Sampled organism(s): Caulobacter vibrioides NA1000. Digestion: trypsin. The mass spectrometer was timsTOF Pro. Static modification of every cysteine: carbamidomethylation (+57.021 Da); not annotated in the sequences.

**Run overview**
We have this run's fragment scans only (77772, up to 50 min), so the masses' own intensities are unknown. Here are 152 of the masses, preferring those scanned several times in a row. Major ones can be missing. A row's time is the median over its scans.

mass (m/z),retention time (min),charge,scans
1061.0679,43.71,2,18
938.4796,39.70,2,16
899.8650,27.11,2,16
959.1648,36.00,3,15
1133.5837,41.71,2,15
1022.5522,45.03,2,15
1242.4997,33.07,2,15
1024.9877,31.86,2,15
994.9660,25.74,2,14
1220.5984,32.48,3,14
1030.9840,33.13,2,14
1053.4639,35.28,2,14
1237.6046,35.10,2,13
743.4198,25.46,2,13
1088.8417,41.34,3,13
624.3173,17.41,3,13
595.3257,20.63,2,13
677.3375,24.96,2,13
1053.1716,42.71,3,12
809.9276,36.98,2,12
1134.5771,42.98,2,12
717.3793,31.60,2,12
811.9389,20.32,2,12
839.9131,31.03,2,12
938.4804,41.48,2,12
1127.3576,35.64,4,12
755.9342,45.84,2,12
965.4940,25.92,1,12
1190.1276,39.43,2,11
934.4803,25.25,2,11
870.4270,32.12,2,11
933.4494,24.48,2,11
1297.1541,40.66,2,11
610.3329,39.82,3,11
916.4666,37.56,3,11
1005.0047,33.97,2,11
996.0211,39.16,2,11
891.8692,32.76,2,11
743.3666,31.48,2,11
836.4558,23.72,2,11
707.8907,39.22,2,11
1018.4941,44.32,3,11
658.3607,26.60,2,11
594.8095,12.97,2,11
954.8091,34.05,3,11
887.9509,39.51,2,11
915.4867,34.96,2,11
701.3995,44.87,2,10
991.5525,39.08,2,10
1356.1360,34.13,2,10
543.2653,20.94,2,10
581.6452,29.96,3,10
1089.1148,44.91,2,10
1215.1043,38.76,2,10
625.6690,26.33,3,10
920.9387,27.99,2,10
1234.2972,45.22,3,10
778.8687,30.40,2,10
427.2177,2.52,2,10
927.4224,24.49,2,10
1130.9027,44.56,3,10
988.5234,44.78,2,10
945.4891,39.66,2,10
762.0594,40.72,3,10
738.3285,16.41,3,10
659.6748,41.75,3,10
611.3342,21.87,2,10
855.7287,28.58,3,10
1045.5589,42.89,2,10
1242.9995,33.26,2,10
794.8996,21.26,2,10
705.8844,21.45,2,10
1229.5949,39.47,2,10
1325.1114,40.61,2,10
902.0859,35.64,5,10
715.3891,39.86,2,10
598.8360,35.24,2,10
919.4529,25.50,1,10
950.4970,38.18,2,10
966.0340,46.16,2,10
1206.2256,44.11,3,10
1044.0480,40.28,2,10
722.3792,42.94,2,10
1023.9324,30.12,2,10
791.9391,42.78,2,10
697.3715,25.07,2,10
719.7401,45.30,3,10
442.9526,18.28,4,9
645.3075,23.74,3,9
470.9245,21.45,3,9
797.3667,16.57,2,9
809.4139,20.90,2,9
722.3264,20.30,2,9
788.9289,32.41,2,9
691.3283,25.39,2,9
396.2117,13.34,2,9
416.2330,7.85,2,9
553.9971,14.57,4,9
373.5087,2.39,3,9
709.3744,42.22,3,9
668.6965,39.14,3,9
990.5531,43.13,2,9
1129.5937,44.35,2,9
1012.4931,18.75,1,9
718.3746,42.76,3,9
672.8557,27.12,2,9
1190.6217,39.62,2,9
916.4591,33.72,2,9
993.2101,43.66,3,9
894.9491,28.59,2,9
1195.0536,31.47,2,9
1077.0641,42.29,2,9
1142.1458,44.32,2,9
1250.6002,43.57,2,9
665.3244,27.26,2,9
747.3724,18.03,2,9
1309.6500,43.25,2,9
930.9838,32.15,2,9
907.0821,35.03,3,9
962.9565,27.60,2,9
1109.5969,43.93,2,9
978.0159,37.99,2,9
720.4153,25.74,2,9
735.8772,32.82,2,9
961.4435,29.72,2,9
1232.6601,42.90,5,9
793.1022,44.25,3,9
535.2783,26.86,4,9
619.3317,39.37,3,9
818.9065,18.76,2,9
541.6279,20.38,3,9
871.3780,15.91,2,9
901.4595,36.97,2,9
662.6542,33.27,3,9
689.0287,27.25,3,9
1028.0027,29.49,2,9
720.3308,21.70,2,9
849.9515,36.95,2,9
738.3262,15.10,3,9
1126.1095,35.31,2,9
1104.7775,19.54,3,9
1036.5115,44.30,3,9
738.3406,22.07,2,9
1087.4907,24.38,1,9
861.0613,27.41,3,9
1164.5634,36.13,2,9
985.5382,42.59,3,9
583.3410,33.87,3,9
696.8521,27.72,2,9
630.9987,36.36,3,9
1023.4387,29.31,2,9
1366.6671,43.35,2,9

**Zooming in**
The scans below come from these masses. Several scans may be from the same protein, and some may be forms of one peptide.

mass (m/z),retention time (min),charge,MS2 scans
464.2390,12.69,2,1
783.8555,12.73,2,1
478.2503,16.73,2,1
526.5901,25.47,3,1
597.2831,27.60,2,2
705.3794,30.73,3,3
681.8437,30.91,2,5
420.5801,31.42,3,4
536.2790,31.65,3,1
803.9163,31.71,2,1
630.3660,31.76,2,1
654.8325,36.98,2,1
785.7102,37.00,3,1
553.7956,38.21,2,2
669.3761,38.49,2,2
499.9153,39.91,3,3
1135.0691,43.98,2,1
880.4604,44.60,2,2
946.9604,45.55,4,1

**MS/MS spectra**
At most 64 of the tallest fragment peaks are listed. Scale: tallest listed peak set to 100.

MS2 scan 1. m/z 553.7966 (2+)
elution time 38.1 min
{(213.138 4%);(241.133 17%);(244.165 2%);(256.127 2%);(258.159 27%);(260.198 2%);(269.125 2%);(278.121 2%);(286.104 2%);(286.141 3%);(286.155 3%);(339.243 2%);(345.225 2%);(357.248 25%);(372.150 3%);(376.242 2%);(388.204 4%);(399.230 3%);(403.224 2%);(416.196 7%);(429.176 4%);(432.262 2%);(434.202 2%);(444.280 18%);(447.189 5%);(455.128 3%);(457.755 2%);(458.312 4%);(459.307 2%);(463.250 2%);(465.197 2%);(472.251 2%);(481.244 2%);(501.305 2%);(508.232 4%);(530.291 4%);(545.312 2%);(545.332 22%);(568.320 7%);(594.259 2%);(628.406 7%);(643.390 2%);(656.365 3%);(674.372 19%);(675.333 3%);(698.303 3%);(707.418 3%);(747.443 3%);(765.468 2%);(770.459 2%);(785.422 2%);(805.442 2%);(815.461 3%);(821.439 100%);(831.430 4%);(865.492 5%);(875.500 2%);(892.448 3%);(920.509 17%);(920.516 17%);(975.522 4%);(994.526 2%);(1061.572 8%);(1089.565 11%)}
Call: WVFETSPLK
ID confidence: 99%
From: Nucleoside-diphosphate-sugar epimerase (CCNA_01108, A0A0H3C7B7)
Peak labels: a2 (258.159), y2 (260.198), int. TSP (286.141), b2 (286.155), y3 (357.248), y4 (444.280), int. FETS (465.197), y5 (545.332), y6-H2O (656.365), y6 (674.372), y7 (821.439), y8 (920.509)

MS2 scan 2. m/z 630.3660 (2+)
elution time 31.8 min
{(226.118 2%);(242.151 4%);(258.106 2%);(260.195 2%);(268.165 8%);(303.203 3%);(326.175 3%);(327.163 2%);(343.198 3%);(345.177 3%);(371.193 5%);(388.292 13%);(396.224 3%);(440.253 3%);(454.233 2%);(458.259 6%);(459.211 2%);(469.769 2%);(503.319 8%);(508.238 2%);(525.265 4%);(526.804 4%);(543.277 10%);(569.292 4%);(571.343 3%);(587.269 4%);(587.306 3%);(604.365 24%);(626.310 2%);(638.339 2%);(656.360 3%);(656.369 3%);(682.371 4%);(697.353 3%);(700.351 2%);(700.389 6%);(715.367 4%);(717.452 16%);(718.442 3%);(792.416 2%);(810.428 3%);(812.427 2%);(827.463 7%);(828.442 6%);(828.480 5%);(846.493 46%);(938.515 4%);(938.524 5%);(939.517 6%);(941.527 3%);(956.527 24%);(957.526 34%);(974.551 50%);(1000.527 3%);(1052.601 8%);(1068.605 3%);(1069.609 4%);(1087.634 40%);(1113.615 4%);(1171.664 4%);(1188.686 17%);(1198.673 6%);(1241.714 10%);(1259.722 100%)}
Call: ATIQELTDKIK
ID confidence: 99%
From: Nonspecific lipid-transfer protein (CCNA_02337, A0A0H3CBU0)
Peak labels: int. IQ (242.151), int. QE (258.106), y2 (260.195), b3-H2O (268.165), int. TDK-H2O (327.163), int. TIQ (343.198), int. TDK (345.177), int. IQE (371.193), y3 (388.292), b4-H2O (396.224), int. LTDK (458.259), int. ELTD (459.211), y4 (503.319), b5-H2O (525.265), b5 (543.277), y5 (604.365), b6 (656.360), y6 (717.452), y7-H2O (828.480), y7 (846.493), y8-NH3 (957.526), y8 (974.551), b9 (1000.527), y9 (1087.634), b10 (1113.615), y10-NH3 (1171.664), y10 (1188.686), prec (1259.722)

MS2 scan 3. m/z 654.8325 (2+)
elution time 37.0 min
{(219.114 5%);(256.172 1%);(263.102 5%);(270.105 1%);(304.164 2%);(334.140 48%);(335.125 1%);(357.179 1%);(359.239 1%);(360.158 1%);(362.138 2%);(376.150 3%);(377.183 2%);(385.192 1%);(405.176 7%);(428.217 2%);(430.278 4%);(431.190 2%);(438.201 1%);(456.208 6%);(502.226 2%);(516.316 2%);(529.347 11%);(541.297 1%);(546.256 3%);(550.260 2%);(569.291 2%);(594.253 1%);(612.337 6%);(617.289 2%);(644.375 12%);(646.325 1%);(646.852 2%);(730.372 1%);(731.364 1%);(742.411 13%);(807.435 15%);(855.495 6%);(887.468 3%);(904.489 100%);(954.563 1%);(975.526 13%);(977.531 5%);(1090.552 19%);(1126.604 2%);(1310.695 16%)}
Call: AFDAPYDVAAIR
ID confidence: 99%
From: Cysteine desulfurase (CCNA_01936, A0A0H3CAQ0)
Peak labels: b2 (219.114), int. FD (263.102), b3 (334.140), int. DVAA (357.179), y3 (359.239), int. PYD (376.150), a4 (377.183), b4 (405.176), y4 (430.278), int. FDAP (431.190), b5 (502.226), y5 (529.347), int. PYDVA (546.256), int. PYDVAA (617.289), y6 (644.375), prec-NH3++ (646.325), y7 (807.435), y8-NH3 (887.468), y8 (904.489), y9 (975.526), y10 (1090.552)

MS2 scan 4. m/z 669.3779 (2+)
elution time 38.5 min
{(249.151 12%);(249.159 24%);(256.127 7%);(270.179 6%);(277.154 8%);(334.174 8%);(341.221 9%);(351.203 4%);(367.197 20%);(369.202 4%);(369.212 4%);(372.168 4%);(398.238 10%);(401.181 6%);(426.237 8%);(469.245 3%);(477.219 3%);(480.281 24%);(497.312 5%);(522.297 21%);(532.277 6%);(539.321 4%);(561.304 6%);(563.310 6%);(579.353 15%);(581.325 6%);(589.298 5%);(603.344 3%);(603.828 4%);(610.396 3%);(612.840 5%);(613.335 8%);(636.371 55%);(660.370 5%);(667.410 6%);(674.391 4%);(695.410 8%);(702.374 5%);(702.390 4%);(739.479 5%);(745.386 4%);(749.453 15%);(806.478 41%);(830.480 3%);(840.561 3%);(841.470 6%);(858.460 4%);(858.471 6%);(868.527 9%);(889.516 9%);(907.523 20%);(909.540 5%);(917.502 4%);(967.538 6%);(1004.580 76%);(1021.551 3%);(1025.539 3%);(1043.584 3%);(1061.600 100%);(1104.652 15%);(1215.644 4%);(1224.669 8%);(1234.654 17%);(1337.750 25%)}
Call: LYGPTGIGVLYGK
ID confidence: 99%
From: Cysteine desulfurase (CCNA_01936, A0A0H3CAQ0)
Peak labels: a2 (249.159), int. GPT (256.127), int. IGV (270.179), b2 (277.154), b3 (334.174), y3 (367.197), int. PTGI (369.212), int. PTGIG (426.237), y4 (480.281), y11-H2O++ (522.297), b5 (532.277), a6 (561.304), y5 (579.353), b6 (589.298), y12-H2O++ (603.828), y12++ (612.840), y6 (636.371), prec-H2O++ (660.370), a7 (674.391), b7 (702.390), y7 (749.453), y8 (806.478), a9 (830.480), b9 (858.471), y9-H2O (889.516), y9 (907.523), y10 (1004.580), y11-H2O (1043.584), y11 (1061.600), y12 (1224.669), prec (1337.750)

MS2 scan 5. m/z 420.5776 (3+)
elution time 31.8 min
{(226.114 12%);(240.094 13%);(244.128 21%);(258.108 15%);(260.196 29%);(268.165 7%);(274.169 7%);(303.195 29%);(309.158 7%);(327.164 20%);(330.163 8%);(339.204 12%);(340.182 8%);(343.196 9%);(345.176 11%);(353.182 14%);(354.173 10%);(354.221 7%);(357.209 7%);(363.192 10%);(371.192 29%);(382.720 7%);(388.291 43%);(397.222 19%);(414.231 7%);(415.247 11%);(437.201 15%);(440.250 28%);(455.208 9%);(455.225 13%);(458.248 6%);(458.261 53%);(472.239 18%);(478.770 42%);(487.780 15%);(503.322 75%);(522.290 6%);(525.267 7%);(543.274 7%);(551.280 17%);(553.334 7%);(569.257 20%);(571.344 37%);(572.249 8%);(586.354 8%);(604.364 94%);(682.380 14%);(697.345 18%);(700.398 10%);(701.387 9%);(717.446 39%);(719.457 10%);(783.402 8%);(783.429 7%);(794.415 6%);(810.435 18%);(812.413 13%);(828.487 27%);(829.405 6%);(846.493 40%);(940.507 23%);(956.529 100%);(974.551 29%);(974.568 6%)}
Same neutral mass as scan 2, in a different charge state and at about the same time. Recurring here: scan 2's b5, y2, y3, y4, y5, y6, y7 and y8.
Call: ATIQELTDKIK
ID confidence: 99%
From: Nonspecific lipid-transfer protein (CCNA_02337, A0A0H3CBU0)
Peak labels: int. DK (244.128), int. QE (258.108), y2 (260.196), b3-H2O (268.165), int. TDK-H2O (327.164), int. LTD (330.163), int. TIQ (343.196), int. TDK (345.176), int. IQE-H2O (353.182), int. DKI (357.209), int. IQE (371.192), y3 (388.291), b4 (414.231), int. LTDK (458.261), int. TIQE (472.239), y8-H2O++ (478.770), y8++ (487.780), y4 (503.322), b5-H2O (525.267), b5 (543.274), y5-H2O (586.354), y5 (604.364), y6 (717.446), y7-H2O (828.487), y7 (846.493), y8-H2O (956.529), y8 (974.551)

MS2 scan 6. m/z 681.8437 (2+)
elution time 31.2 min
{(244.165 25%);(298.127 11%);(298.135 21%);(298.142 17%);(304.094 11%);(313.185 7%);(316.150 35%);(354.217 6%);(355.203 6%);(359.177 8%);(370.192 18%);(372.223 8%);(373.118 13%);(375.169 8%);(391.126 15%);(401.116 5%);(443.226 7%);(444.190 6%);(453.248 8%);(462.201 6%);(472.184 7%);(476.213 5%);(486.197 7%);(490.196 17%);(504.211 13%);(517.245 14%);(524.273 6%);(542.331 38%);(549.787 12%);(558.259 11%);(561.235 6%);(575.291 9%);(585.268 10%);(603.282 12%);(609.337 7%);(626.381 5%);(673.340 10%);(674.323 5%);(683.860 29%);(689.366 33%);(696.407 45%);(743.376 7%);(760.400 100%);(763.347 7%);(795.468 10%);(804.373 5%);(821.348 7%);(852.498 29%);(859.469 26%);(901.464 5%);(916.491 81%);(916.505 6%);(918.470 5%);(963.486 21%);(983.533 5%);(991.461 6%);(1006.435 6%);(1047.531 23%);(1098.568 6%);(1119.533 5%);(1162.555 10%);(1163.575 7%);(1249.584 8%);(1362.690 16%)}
Call: LSDMGVAM(ox)GLQPK
ID confidence: 99%
From: Nonspecific lipid-transfer protein (CCNA_02337, A0A0H3CBU0)
Peak labels: y2 (244.165), b3-H2O (298.142), int. DMG (304.094), b3 (316.150), y3-NH3 (355.203), int. MGVA (359.177), y3 (372.223), int. GVAM(ox) (375.169), int. SDMG (391.126), a5 (476.213), b5-H2O (486.197), b5 (504.211), y10++ (524.273), y5 (542.331), b6-H2O (585.268), b6 (603.282), b7 (674.323), y6 (689.366), y7-CH4SO (696.407), y7-NH3 (743.376), y7 (760.400), y8-CH4SO (795.468), b8 (821.348), y9-CH4SO (852.498), y8 (859.469), y9 (916.491), y10-CH4SO (983.533), b10 (991.461), y10 (1047.531), b11 (1119.533), y11 (1162.555), y12 (1249.584)

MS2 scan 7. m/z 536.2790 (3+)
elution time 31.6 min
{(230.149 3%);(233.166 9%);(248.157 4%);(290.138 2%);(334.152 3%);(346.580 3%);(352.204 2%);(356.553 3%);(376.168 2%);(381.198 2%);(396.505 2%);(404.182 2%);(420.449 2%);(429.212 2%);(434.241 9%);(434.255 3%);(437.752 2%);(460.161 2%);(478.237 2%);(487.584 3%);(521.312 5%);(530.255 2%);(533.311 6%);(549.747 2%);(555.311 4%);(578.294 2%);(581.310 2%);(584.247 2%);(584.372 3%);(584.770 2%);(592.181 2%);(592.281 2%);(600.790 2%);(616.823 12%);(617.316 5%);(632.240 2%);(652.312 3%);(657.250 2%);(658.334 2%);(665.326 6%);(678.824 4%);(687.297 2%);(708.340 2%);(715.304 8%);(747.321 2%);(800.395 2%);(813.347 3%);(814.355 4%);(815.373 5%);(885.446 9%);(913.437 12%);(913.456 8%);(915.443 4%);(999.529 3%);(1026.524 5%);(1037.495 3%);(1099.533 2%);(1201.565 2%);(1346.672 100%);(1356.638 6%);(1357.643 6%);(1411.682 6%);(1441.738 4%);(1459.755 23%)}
Call: FINAERDEVVWTK
ID confidence: 99%
From: Cysteine desulfurase (CCNA_01936, A0A0H3CAQ0)
Peak labels: y2-H2O (230.149), a2 (233.166), y2 (248.157), b4-NH3 (429.212), y3 (434.241), y4 (533.311), b10-H2O++ (578.294), y9++ (581.310), y10++ (616.823), y11-NH3++ (665.326), y11 (1346.672), y12-H2O (1441.738), y12 (1459.755)

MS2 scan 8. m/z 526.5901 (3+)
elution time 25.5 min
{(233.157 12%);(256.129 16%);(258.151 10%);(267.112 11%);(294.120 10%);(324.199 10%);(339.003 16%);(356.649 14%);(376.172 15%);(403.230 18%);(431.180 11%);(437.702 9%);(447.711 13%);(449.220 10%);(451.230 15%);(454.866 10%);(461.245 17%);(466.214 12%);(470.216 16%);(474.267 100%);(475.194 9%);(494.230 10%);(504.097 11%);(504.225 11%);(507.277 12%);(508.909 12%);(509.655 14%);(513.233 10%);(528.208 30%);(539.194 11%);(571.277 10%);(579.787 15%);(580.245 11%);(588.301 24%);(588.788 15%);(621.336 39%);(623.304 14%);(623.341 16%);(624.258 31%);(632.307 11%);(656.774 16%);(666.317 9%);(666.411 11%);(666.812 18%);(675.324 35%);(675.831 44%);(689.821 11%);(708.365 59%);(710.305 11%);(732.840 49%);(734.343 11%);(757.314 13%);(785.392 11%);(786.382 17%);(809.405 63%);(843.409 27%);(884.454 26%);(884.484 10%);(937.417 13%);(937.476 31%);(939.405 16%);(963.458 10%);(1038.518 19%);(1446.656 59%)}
Call: LDSSHTQTSFAIDR
ID confidence: 99%
From: YceI-like domain protein (CCNA_02203, A0A0H3C990)
Peak labels: b7-H2O++ (376.172), y3 (403.230), b9-H2O++ (470.216), y4 (474.267), y10-NH3++ (579.787), y10++ (588.301), y5 (621.336), y11-NH3++ (623.304), y12-H2O++ (666.317), y12-NH3++ (666.812), y12++ (675.324), y12++ M+1 (675.831), y6 (708.365), y13++ (732.840), y7 (809.405), y8 (937.476), b9-H2O (939.405), y9 (1038.518), y13-H2O (1446.656)

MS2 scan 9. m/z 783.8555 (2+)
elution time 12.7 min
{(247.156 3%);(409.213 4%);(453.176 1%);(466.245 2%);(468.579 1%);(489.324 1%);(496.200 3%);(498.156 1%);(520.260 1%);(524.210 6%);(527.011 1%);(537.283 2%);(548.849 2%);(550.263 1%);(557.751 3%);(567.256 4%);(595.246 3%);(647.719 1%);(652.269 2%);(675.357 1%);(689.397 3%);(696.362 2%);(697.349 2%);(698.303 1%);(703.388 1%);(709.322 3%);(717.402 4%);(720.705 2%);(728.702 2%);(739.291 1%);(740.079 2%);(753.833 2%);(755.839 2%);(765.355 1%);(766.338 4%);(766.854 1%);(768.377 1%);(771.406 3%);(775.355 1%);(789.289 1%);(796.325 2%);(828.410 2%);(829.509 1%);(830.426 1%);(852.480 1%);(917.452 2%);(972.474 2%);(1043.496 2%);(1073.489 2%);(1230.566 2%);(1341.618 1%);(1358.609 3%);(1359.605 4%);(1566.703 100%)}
Call: AHEDAAGSGPHAGYAR
ID confidence: 99%
From: RNA polymerase sigma factor (CCNA_00393, A0A0H3C6Q7)
Peak labels: y3 (409.213), b4 (453.176), y4 (466.245), y5-NH3 (520.260), b5 (524.210), y5 (537.283), a6 (567.256), b6 (595.246), b7 (652.269), b8 (739.291), prec-NH3++ (775.355), b9 (796.325), y8 (828.410), y10 (972.474), y11 (1043.496), y14 (1358.609), y14 M+1 (1359.605), prec (1566.703)

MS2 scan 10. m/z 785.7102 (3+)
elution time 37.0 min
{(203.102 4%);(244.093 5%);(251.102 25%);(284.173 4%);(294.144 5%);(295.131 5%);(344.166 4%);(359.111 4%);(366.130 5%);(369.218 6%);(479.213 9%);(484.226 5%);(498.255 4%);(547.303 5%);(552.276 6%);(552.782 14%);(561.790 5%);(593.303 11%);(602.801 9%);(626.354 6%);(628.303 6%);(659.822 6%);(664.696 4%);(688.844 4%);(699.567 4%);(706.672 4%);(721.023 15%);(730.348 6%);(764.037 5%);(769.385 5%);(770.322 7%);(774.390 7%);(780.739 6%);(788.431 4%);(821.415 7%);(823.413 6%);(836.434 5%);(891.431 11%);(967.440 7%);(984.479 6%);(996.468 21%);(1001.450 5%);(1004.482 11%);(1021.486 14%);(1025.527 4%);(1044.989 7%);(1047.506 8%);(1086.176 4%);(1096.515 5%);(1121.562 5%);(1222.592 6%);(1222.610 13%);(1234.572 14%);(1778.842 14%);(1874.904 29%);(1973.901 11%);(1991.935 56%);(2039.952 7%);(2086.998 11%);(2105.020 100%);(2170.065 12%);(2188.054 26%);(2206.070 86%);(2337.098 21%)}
Call: DAGVIHIDGGSVTNEDKPADLTM
ID confidence: 90%
From: Nonspecific lipid-transfer protein (CCNA_02337, A0A0H3CBU0)
Peak labels: b3 (244.093), y2 (251.102), y4 (479.213), int. PADLT (498.255), b12-H2O++ (552.276), b6 (593.303), b13-H2O++ (602.801), b14-H2O++ (659.822), y14-H2O++ (730.348), b8 (821.415), b20++ (996.468), y9-H2O (1001.450), b11-H2O (1004.482), y20-H2O++ (1047.506), b12 (1121.562), b13 (1222.610), y11 (1234.572), b20-H2O (1973.901), b20 (1991.935), b21-H2O (2086.998), b21 (2105.020), b22-H2O (2188.054), b22 (2206.070)

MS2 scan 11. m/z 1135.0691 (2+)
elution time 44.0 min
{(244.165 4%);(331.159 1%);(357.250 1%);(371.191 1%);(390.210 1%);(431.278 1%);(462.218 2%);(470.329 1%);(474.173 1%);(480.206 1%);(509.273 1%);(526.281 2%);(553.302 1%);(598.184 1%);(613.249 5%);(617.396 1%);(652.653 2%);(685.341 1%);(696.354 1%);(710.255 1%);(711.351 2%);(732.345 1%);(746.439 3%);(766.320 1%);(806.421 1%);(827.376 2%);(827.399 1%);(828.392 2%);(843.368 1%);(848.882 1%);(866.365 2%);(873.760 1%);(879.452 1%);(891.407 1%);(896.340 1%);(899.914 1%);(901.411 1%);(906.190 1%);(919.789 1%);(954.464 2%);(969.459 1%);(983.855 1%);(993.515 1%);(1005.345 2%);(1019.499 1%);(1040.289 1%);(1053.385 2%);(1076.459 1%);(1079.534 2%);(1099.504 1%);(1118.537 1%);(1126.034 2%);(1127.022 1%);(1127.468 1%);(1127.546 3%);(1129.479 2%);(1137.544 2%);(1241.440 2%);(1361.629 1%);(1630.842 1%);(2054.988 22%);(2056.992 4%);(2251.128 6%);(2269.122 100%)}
Call: unknown

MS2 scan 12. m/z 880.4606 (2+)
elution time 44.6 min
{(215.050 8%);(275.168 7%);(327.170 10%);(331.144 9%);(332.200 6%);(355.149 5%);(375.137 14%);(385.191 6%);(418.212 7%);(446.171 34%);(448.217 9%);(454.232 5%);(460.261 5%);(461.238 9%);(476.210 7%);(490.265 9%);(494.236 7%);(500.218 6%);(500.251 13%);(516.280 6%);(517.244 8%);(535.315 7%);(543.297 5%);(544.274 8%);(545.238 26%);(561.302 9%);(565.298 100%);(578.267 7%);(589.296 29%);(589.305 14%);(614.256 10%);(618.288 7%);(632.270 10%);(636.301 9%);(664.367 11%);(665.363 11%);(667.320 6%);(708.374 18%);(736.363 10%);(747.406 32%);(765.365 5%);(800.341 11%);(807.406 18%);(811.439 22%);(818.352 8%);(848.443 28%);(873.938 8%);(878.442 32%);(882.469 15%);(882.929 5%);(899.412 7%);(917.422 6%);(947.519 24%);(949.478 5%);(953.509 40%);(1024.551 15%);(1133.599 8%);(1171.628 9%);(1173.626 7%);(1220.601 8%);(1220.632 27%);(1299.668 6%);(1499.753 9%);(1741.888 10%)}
Call: IFAEGAFAAAFVPAYSK
ID confidence: 99%
From: Probable lipid II flippase MurJ (murJ, Q9AC04)
Peak labels: b3 (332.200), b4 (461.238), b5-H2O (500.251), a6 (561.302), y5 (565.298), b6 (589.296), y6 (664.367), a7 (708.374), b7 (736.363), b8 (807.406), y7 (811.439), b9 (878.442), y8 (882.469), b10 (949.478), y9 (953.509), y10 (1024.551), y11 (1171.628), y13 (1299.668), y15 (1499.753)

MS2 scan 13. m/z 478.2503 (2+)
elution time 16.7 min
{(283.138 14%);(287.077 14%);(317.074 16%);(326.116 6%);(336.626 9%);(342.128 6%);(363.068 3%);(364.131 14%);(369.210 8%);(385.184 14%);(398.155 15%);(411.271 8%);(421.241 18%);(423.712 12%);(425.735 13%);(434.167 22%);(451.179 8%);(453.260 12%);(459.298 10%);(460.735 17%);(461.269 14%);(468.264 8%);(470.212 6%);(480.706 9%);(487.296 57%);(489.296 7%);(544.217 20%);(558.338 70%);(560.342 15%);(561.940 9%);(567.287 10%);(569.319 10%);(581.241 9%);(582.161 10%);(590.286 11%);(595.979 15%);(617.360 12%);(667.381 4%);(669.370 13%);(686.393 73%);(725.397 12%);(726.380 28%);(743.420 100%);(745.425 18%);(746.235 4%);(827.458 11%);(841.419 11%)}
Call: DPGQAQALR
ID confidence: 99%
From: Nucleoside-diphosphate-sugar epimerase (CCNA_01108, A0A0H3C7B7)
Peak labels: int. PGQ (283.138), int. GQAQ (385.184), y4 (487.296), y5 (558.338), y6-NH3 (669.370), y6 (686.393), y7-NH3 (726.380), y7 (743.420)

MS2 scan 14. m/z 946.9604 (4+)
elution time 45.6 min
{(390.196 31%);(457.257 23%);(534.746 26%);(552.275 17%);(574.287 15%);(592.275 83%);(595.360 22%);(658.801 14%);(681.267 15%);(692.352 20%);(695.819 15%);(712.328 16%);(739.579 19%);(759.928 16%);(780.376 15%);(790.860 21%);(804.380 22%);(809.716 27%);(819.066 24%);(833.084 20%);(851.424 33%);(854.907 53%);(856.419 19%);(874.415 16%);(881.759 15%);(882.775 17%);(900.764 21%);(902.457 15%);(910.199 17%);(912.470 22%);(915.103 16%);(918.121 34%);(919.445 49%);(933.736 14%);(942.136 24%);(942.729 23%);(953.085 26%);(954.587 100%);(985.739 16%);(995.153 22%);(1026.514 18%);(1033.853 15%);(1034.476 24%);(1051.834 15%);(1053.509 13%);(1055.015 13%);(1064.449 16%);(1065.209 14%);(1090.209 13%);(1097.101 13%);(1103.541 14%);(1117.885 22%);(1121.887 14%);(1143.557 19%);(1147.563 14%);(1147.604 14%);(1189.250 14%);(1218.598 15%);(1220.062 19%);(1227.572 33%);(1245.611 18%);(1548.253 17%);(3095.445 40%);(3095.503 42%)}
Call: DAGVIHIDGGSVTNEDKPADLTM(ox)TLALDDLVAMGEGK
ID confidence: 90%
From: Nonspecific lipid-transfer protein (CCNA_02337, A0A0H3CBU0)
Peak labels: y4 (390.196), b12-H2O++ (552.275), y11++ (574.287), y6 (592.275), b16++ (790.860), b17++ (854.907), b25+++ (856.419), y9 (919.445), y10 (1034.476), b22++ (1103.541), y11 (1147.563), y12 (1218.598), b24++ (1227.572)

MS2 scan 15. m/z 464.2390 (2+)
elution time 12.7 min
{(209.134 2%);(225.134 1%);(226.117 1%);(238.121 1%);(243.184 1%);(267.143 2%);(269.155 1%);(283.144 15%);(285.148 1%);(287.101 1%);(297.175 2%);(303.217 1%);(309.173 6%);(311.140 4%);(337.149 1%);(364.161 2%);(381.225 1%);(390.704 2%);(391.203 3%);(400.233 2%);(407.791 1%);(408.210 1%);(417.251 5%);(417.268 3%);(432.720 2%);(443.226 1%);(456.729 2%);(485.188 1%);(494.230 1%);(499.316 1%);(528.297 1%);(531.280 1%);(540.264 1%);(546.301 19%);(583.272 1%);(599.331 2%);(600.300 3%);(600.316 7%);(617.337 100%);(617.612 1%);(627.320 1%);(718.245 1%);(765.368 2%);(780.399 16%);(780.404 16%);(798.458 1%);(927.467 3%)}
Call: FYAENKR
ID confidence: 99%
From: Nucleoside-diphosphate-sugar epimerase (CCNA_01108, A0A0H3C7B7)
Peak labels: a2 (283.144), y2 (303.217), y5++ (309.173), b2 (311.140), b3-H2O (364.161), y6++ (390.704), y3-NH3 (400.233), int. AENK (443.226), y4-H2O (528.297), y4 (546.301), y5-H2O (599.331), y5-NH3 (600.316), y5 (617.337), y6 (780.399), prec (927.467)

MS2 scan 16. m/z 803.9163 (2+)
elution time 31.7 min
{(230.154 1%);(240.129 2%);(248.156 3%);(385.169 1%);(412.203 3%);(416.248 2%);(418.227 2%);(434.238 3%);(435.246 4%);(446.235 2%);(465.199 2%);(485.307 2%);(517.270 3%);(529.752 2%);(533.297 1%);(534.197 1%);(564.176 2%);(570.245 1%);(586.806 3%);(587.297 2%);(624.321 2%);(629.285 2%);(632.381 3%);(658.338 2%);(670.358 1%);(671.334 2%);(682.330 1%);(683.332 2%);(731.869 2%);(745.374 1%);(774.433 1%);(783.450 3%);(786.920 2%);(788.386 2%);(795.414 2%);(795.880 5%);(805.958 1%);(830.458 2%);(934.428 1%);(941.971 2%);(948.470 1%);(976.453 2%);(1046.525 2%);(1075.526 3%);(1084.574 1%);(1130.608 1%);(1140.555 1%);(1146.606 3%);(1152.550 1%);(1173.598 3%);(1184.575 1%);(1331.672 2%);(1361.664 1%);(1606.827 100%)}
Call: FINAERDEVVWTK
ID confidence: 90%
From: Cysteine desulfurase (CCNA_01936, A0A0H3CAQ0)
Peak labels: y2-H2O (230.154), y2 (248.156), y3 (434.238), b4 (446.235), b10++ (587.297), y5 (632.381), b11-H2O++ (671.334), prec-NH3++ (795.414), b10 (1173.598)

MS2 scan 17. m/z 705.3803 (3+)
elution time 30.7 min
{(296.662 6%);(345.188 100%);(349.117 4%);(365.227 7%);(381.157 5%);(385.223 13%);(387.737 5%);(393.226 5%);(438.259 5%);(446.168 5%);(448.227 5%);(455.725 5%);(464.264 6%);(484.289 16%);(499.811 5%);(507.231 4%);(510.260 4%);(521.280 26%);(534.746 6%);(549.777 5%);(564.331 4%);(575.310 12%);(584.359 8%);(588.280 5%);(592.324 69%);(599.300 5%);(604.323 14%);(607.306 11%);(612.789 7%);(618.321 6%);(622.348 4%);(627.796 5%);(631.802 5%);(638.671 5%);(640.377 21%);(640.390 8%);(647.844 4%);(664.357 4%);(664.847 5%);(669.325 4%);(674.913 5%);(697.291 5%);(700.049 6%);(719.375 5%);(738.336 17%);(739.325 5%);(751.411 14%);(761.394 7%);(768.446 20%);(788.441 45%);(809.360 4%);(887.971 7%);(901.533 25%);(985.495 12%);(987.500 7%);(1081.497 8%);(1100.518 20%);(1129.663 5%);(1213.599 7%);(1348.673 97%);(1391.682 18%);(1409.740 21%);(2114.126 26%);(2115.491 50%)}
Call: LAHAAGAPVLLDGCQGVVHTK
ID confidence: 99%
From: Cysteine desulfurase (CCNA_01936, A0A0H3CAQ0)
Peak labels: b7++ (296.662), b8++ (345.188), y3 (385.223), b4 (393.226), y8-H2O++ (455.725), b5 (464.264), y4 (484.289), b6 (521.280), a7 (564.331), b7 (592.324), y11++ (607.306), y6 (640.377), b14-H2O++ (664.847), y7-NH3 (751.411), y7 (768.446), b9 (788.441), y18-H2O++ (887.971), b10 (901.533), y9 (985.495), y10 (1100.518), y11 (1213.599), prec (2114.126)

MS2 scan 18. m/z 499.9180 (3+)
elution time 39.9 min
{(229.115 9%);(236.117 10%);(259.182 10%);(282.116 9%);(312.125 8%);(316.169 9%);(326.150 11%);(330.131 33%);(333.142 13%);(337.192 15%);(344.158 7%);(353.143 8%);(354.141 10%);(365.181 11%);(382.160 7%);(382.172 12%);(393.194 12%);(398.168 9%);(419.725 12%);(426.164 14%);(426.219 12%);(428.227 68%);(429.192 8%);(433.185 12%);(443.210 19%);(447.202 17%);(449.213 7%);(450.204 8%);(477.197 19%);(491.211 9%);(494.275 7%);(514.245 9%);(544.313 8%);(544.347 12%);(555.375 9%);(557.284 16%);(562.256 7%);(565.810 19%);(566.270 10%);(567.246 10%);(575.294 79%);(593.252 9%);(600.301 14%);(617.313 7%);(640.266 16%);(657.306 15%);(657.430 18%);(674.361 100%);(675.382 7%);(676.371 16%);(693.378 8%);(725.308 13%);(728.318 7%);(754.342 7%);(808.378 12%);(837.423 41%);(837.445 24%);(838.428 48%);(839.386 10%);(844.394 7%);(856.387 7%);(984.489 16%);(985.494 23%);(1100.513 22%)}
Call: ALDVDFYVFSGHK
ID confidence: 99%
From: Cysteine desulfurase (CCNA_01936, A0A0H3CAQ0)
Peak labels: int. DVD (330.131), int. DFY (426.164), y4 (428.227), int. LDVD (443.210), int. DVDF (477.197), b5 (514.245), y5-H2O (557.284), y5 (575.294), y11++ (657.306), y6 (674.361), y7 (837.423), y8 (984.489)

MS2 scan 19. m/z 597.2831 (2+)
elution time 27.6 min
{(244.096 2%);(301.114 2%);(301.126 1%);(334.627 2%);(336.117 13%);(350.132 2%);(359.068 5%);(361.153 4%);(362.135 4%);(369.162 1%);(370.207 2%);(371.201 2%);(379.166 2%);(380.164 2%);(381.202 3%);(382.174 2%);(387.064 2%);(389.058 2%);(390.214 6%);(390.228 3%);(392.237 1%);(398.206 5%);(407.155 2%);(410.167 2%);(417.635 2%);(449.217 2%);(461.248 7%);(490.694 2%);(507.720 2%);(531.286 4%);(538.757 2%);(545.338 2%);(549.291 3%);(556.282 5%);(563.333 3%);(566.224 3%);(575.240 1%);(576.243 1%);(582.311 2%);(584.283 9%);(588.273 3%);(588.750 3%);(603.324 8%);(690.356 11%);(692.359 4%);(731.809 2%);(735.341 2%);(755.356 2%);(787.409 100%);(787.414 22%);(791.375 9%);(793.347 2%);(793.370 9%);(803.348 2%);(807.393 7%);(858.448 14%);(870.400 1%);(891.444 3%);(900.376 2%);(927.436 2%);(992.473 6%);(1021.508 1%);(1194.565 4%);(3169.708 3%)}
Call: GDYAPSAAAWGK
ID confidence: 99%
From: Probable lipid II flippase MurJ (murJ, Q9AC04)
Peak labels: b3 (336.117), int. DYA (350.132), y3 (390.214), b4 (407.155), y4 (461.248), int. PSAAAW (584.283), prec-H2O++ (588.273), y6 (603.324), y7 (690.356), y8 (787.409), y9 (858.448), y10 (1021.508)

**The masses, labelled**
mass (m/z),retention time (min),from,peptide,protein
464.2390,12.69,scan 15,FYAENKR,Nucleoside-diphosphate-sugar epimerase (A0A0H3C7B7)
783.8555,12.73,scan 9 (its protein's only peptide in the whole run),AHEDAAGSGPHAGYAR,RNA polymerase sigma factor (A0A0H3C6Q7) (rests on one peptide)
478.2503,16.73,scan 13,DPGQAQALR,Nucleoside-diphosphate-sugar epimerase (A0A0H3C7B7)
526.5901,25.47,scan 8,LDSSHTQTSFAIDR,YceI-like domain protein (A0A0H3C990)
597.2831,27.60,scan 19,GDYAPSAAAWGK,murJ
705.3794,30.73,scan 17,LAHAAGAPVLLDGCQGVVHTK,Cysteine desulfurase (A0A0H3CAQ0)
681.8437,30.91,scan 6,LSDMGVAM(ox)GLQPK,Nonspecific lipid-transfer protein (A0A0H3CBU0)
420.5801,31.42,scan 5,ATIQELTDKIK,Nonspecific lipid-transfer protein (A0A0H3CBU0)
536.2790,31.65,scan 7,FINAERDEVVWTK,Cysteine desulfurase (A0A0H3CAQ0)
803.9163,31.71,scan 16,FINAERDEVVWTK,Cysteine desulfurase (A0A0H3CAQ0)
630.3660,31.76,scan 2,ATIQELTDKIK,Nonspecific lipid-transfer protein (A0A0H3CBU0)
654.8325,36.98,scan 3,AFDAPYDVAAIR,Cysteine desulfurase (A0A0H3CAQ0)
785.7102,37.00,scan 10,DAGVIHIDGGSVTNEDKPADLTM,Nonspecific lipid-transfer protein (A0A0H3CBU0)
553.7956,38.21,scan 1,WVFETSPLK,Nucleoside-diphosphate-sugar epimerase (A0A0H3C7B7)
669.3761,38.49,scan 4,LYGPTGIGVLYGK,Cysteine desulfurase (A0A0H3CAQ0)
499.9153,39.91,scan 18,ALDVDFYVFSGHK,Cysteine desulfurase (A0A0H3CAQ0)
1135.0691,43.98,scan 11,no label,-
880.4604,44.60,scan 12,IFAEGAFAAAFVPAYSK,murJ
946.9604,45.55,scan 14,DAGVIHIDGGSVTNEDKPADLTM(ox)TLALDDLVAMGEGK,Nonspecific lipid-transfer protein (A0A0H3CBU0)

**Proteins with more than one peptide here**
- Scans 1, 13 and 15: 3 peptides of Nucleoside-diphosphate-sugar epimerase (CCNA_01108, A0A0H3C7B7). These scans cover residues 32-40, 112-120 and 249-255 of its 286 residues.
- Scans 2, 5, 6, 10 and 14: 4 peptides of Nonspecific lipid-transfer protein (CCNA_02337, A0A0H3CBU0). These scans cover residues 2-12, 31-67 and 81-93 of its 102 residues.
- Scans 3, 4, 7, 16, 17 and 18: 5 peptides of Cysteine desulfurase (CCNA_01936, A0A0H3CAQ0). These scans cover residues 2-13, 83-95, 191-211 and 216-241 of its 408 residues.
- Scans 12 and 19: 2 peptides of Probable lipid II flippase MurJ (murJ, Q9AC04). These scans cover residues 84-100 and 461-472 of its 550 residues.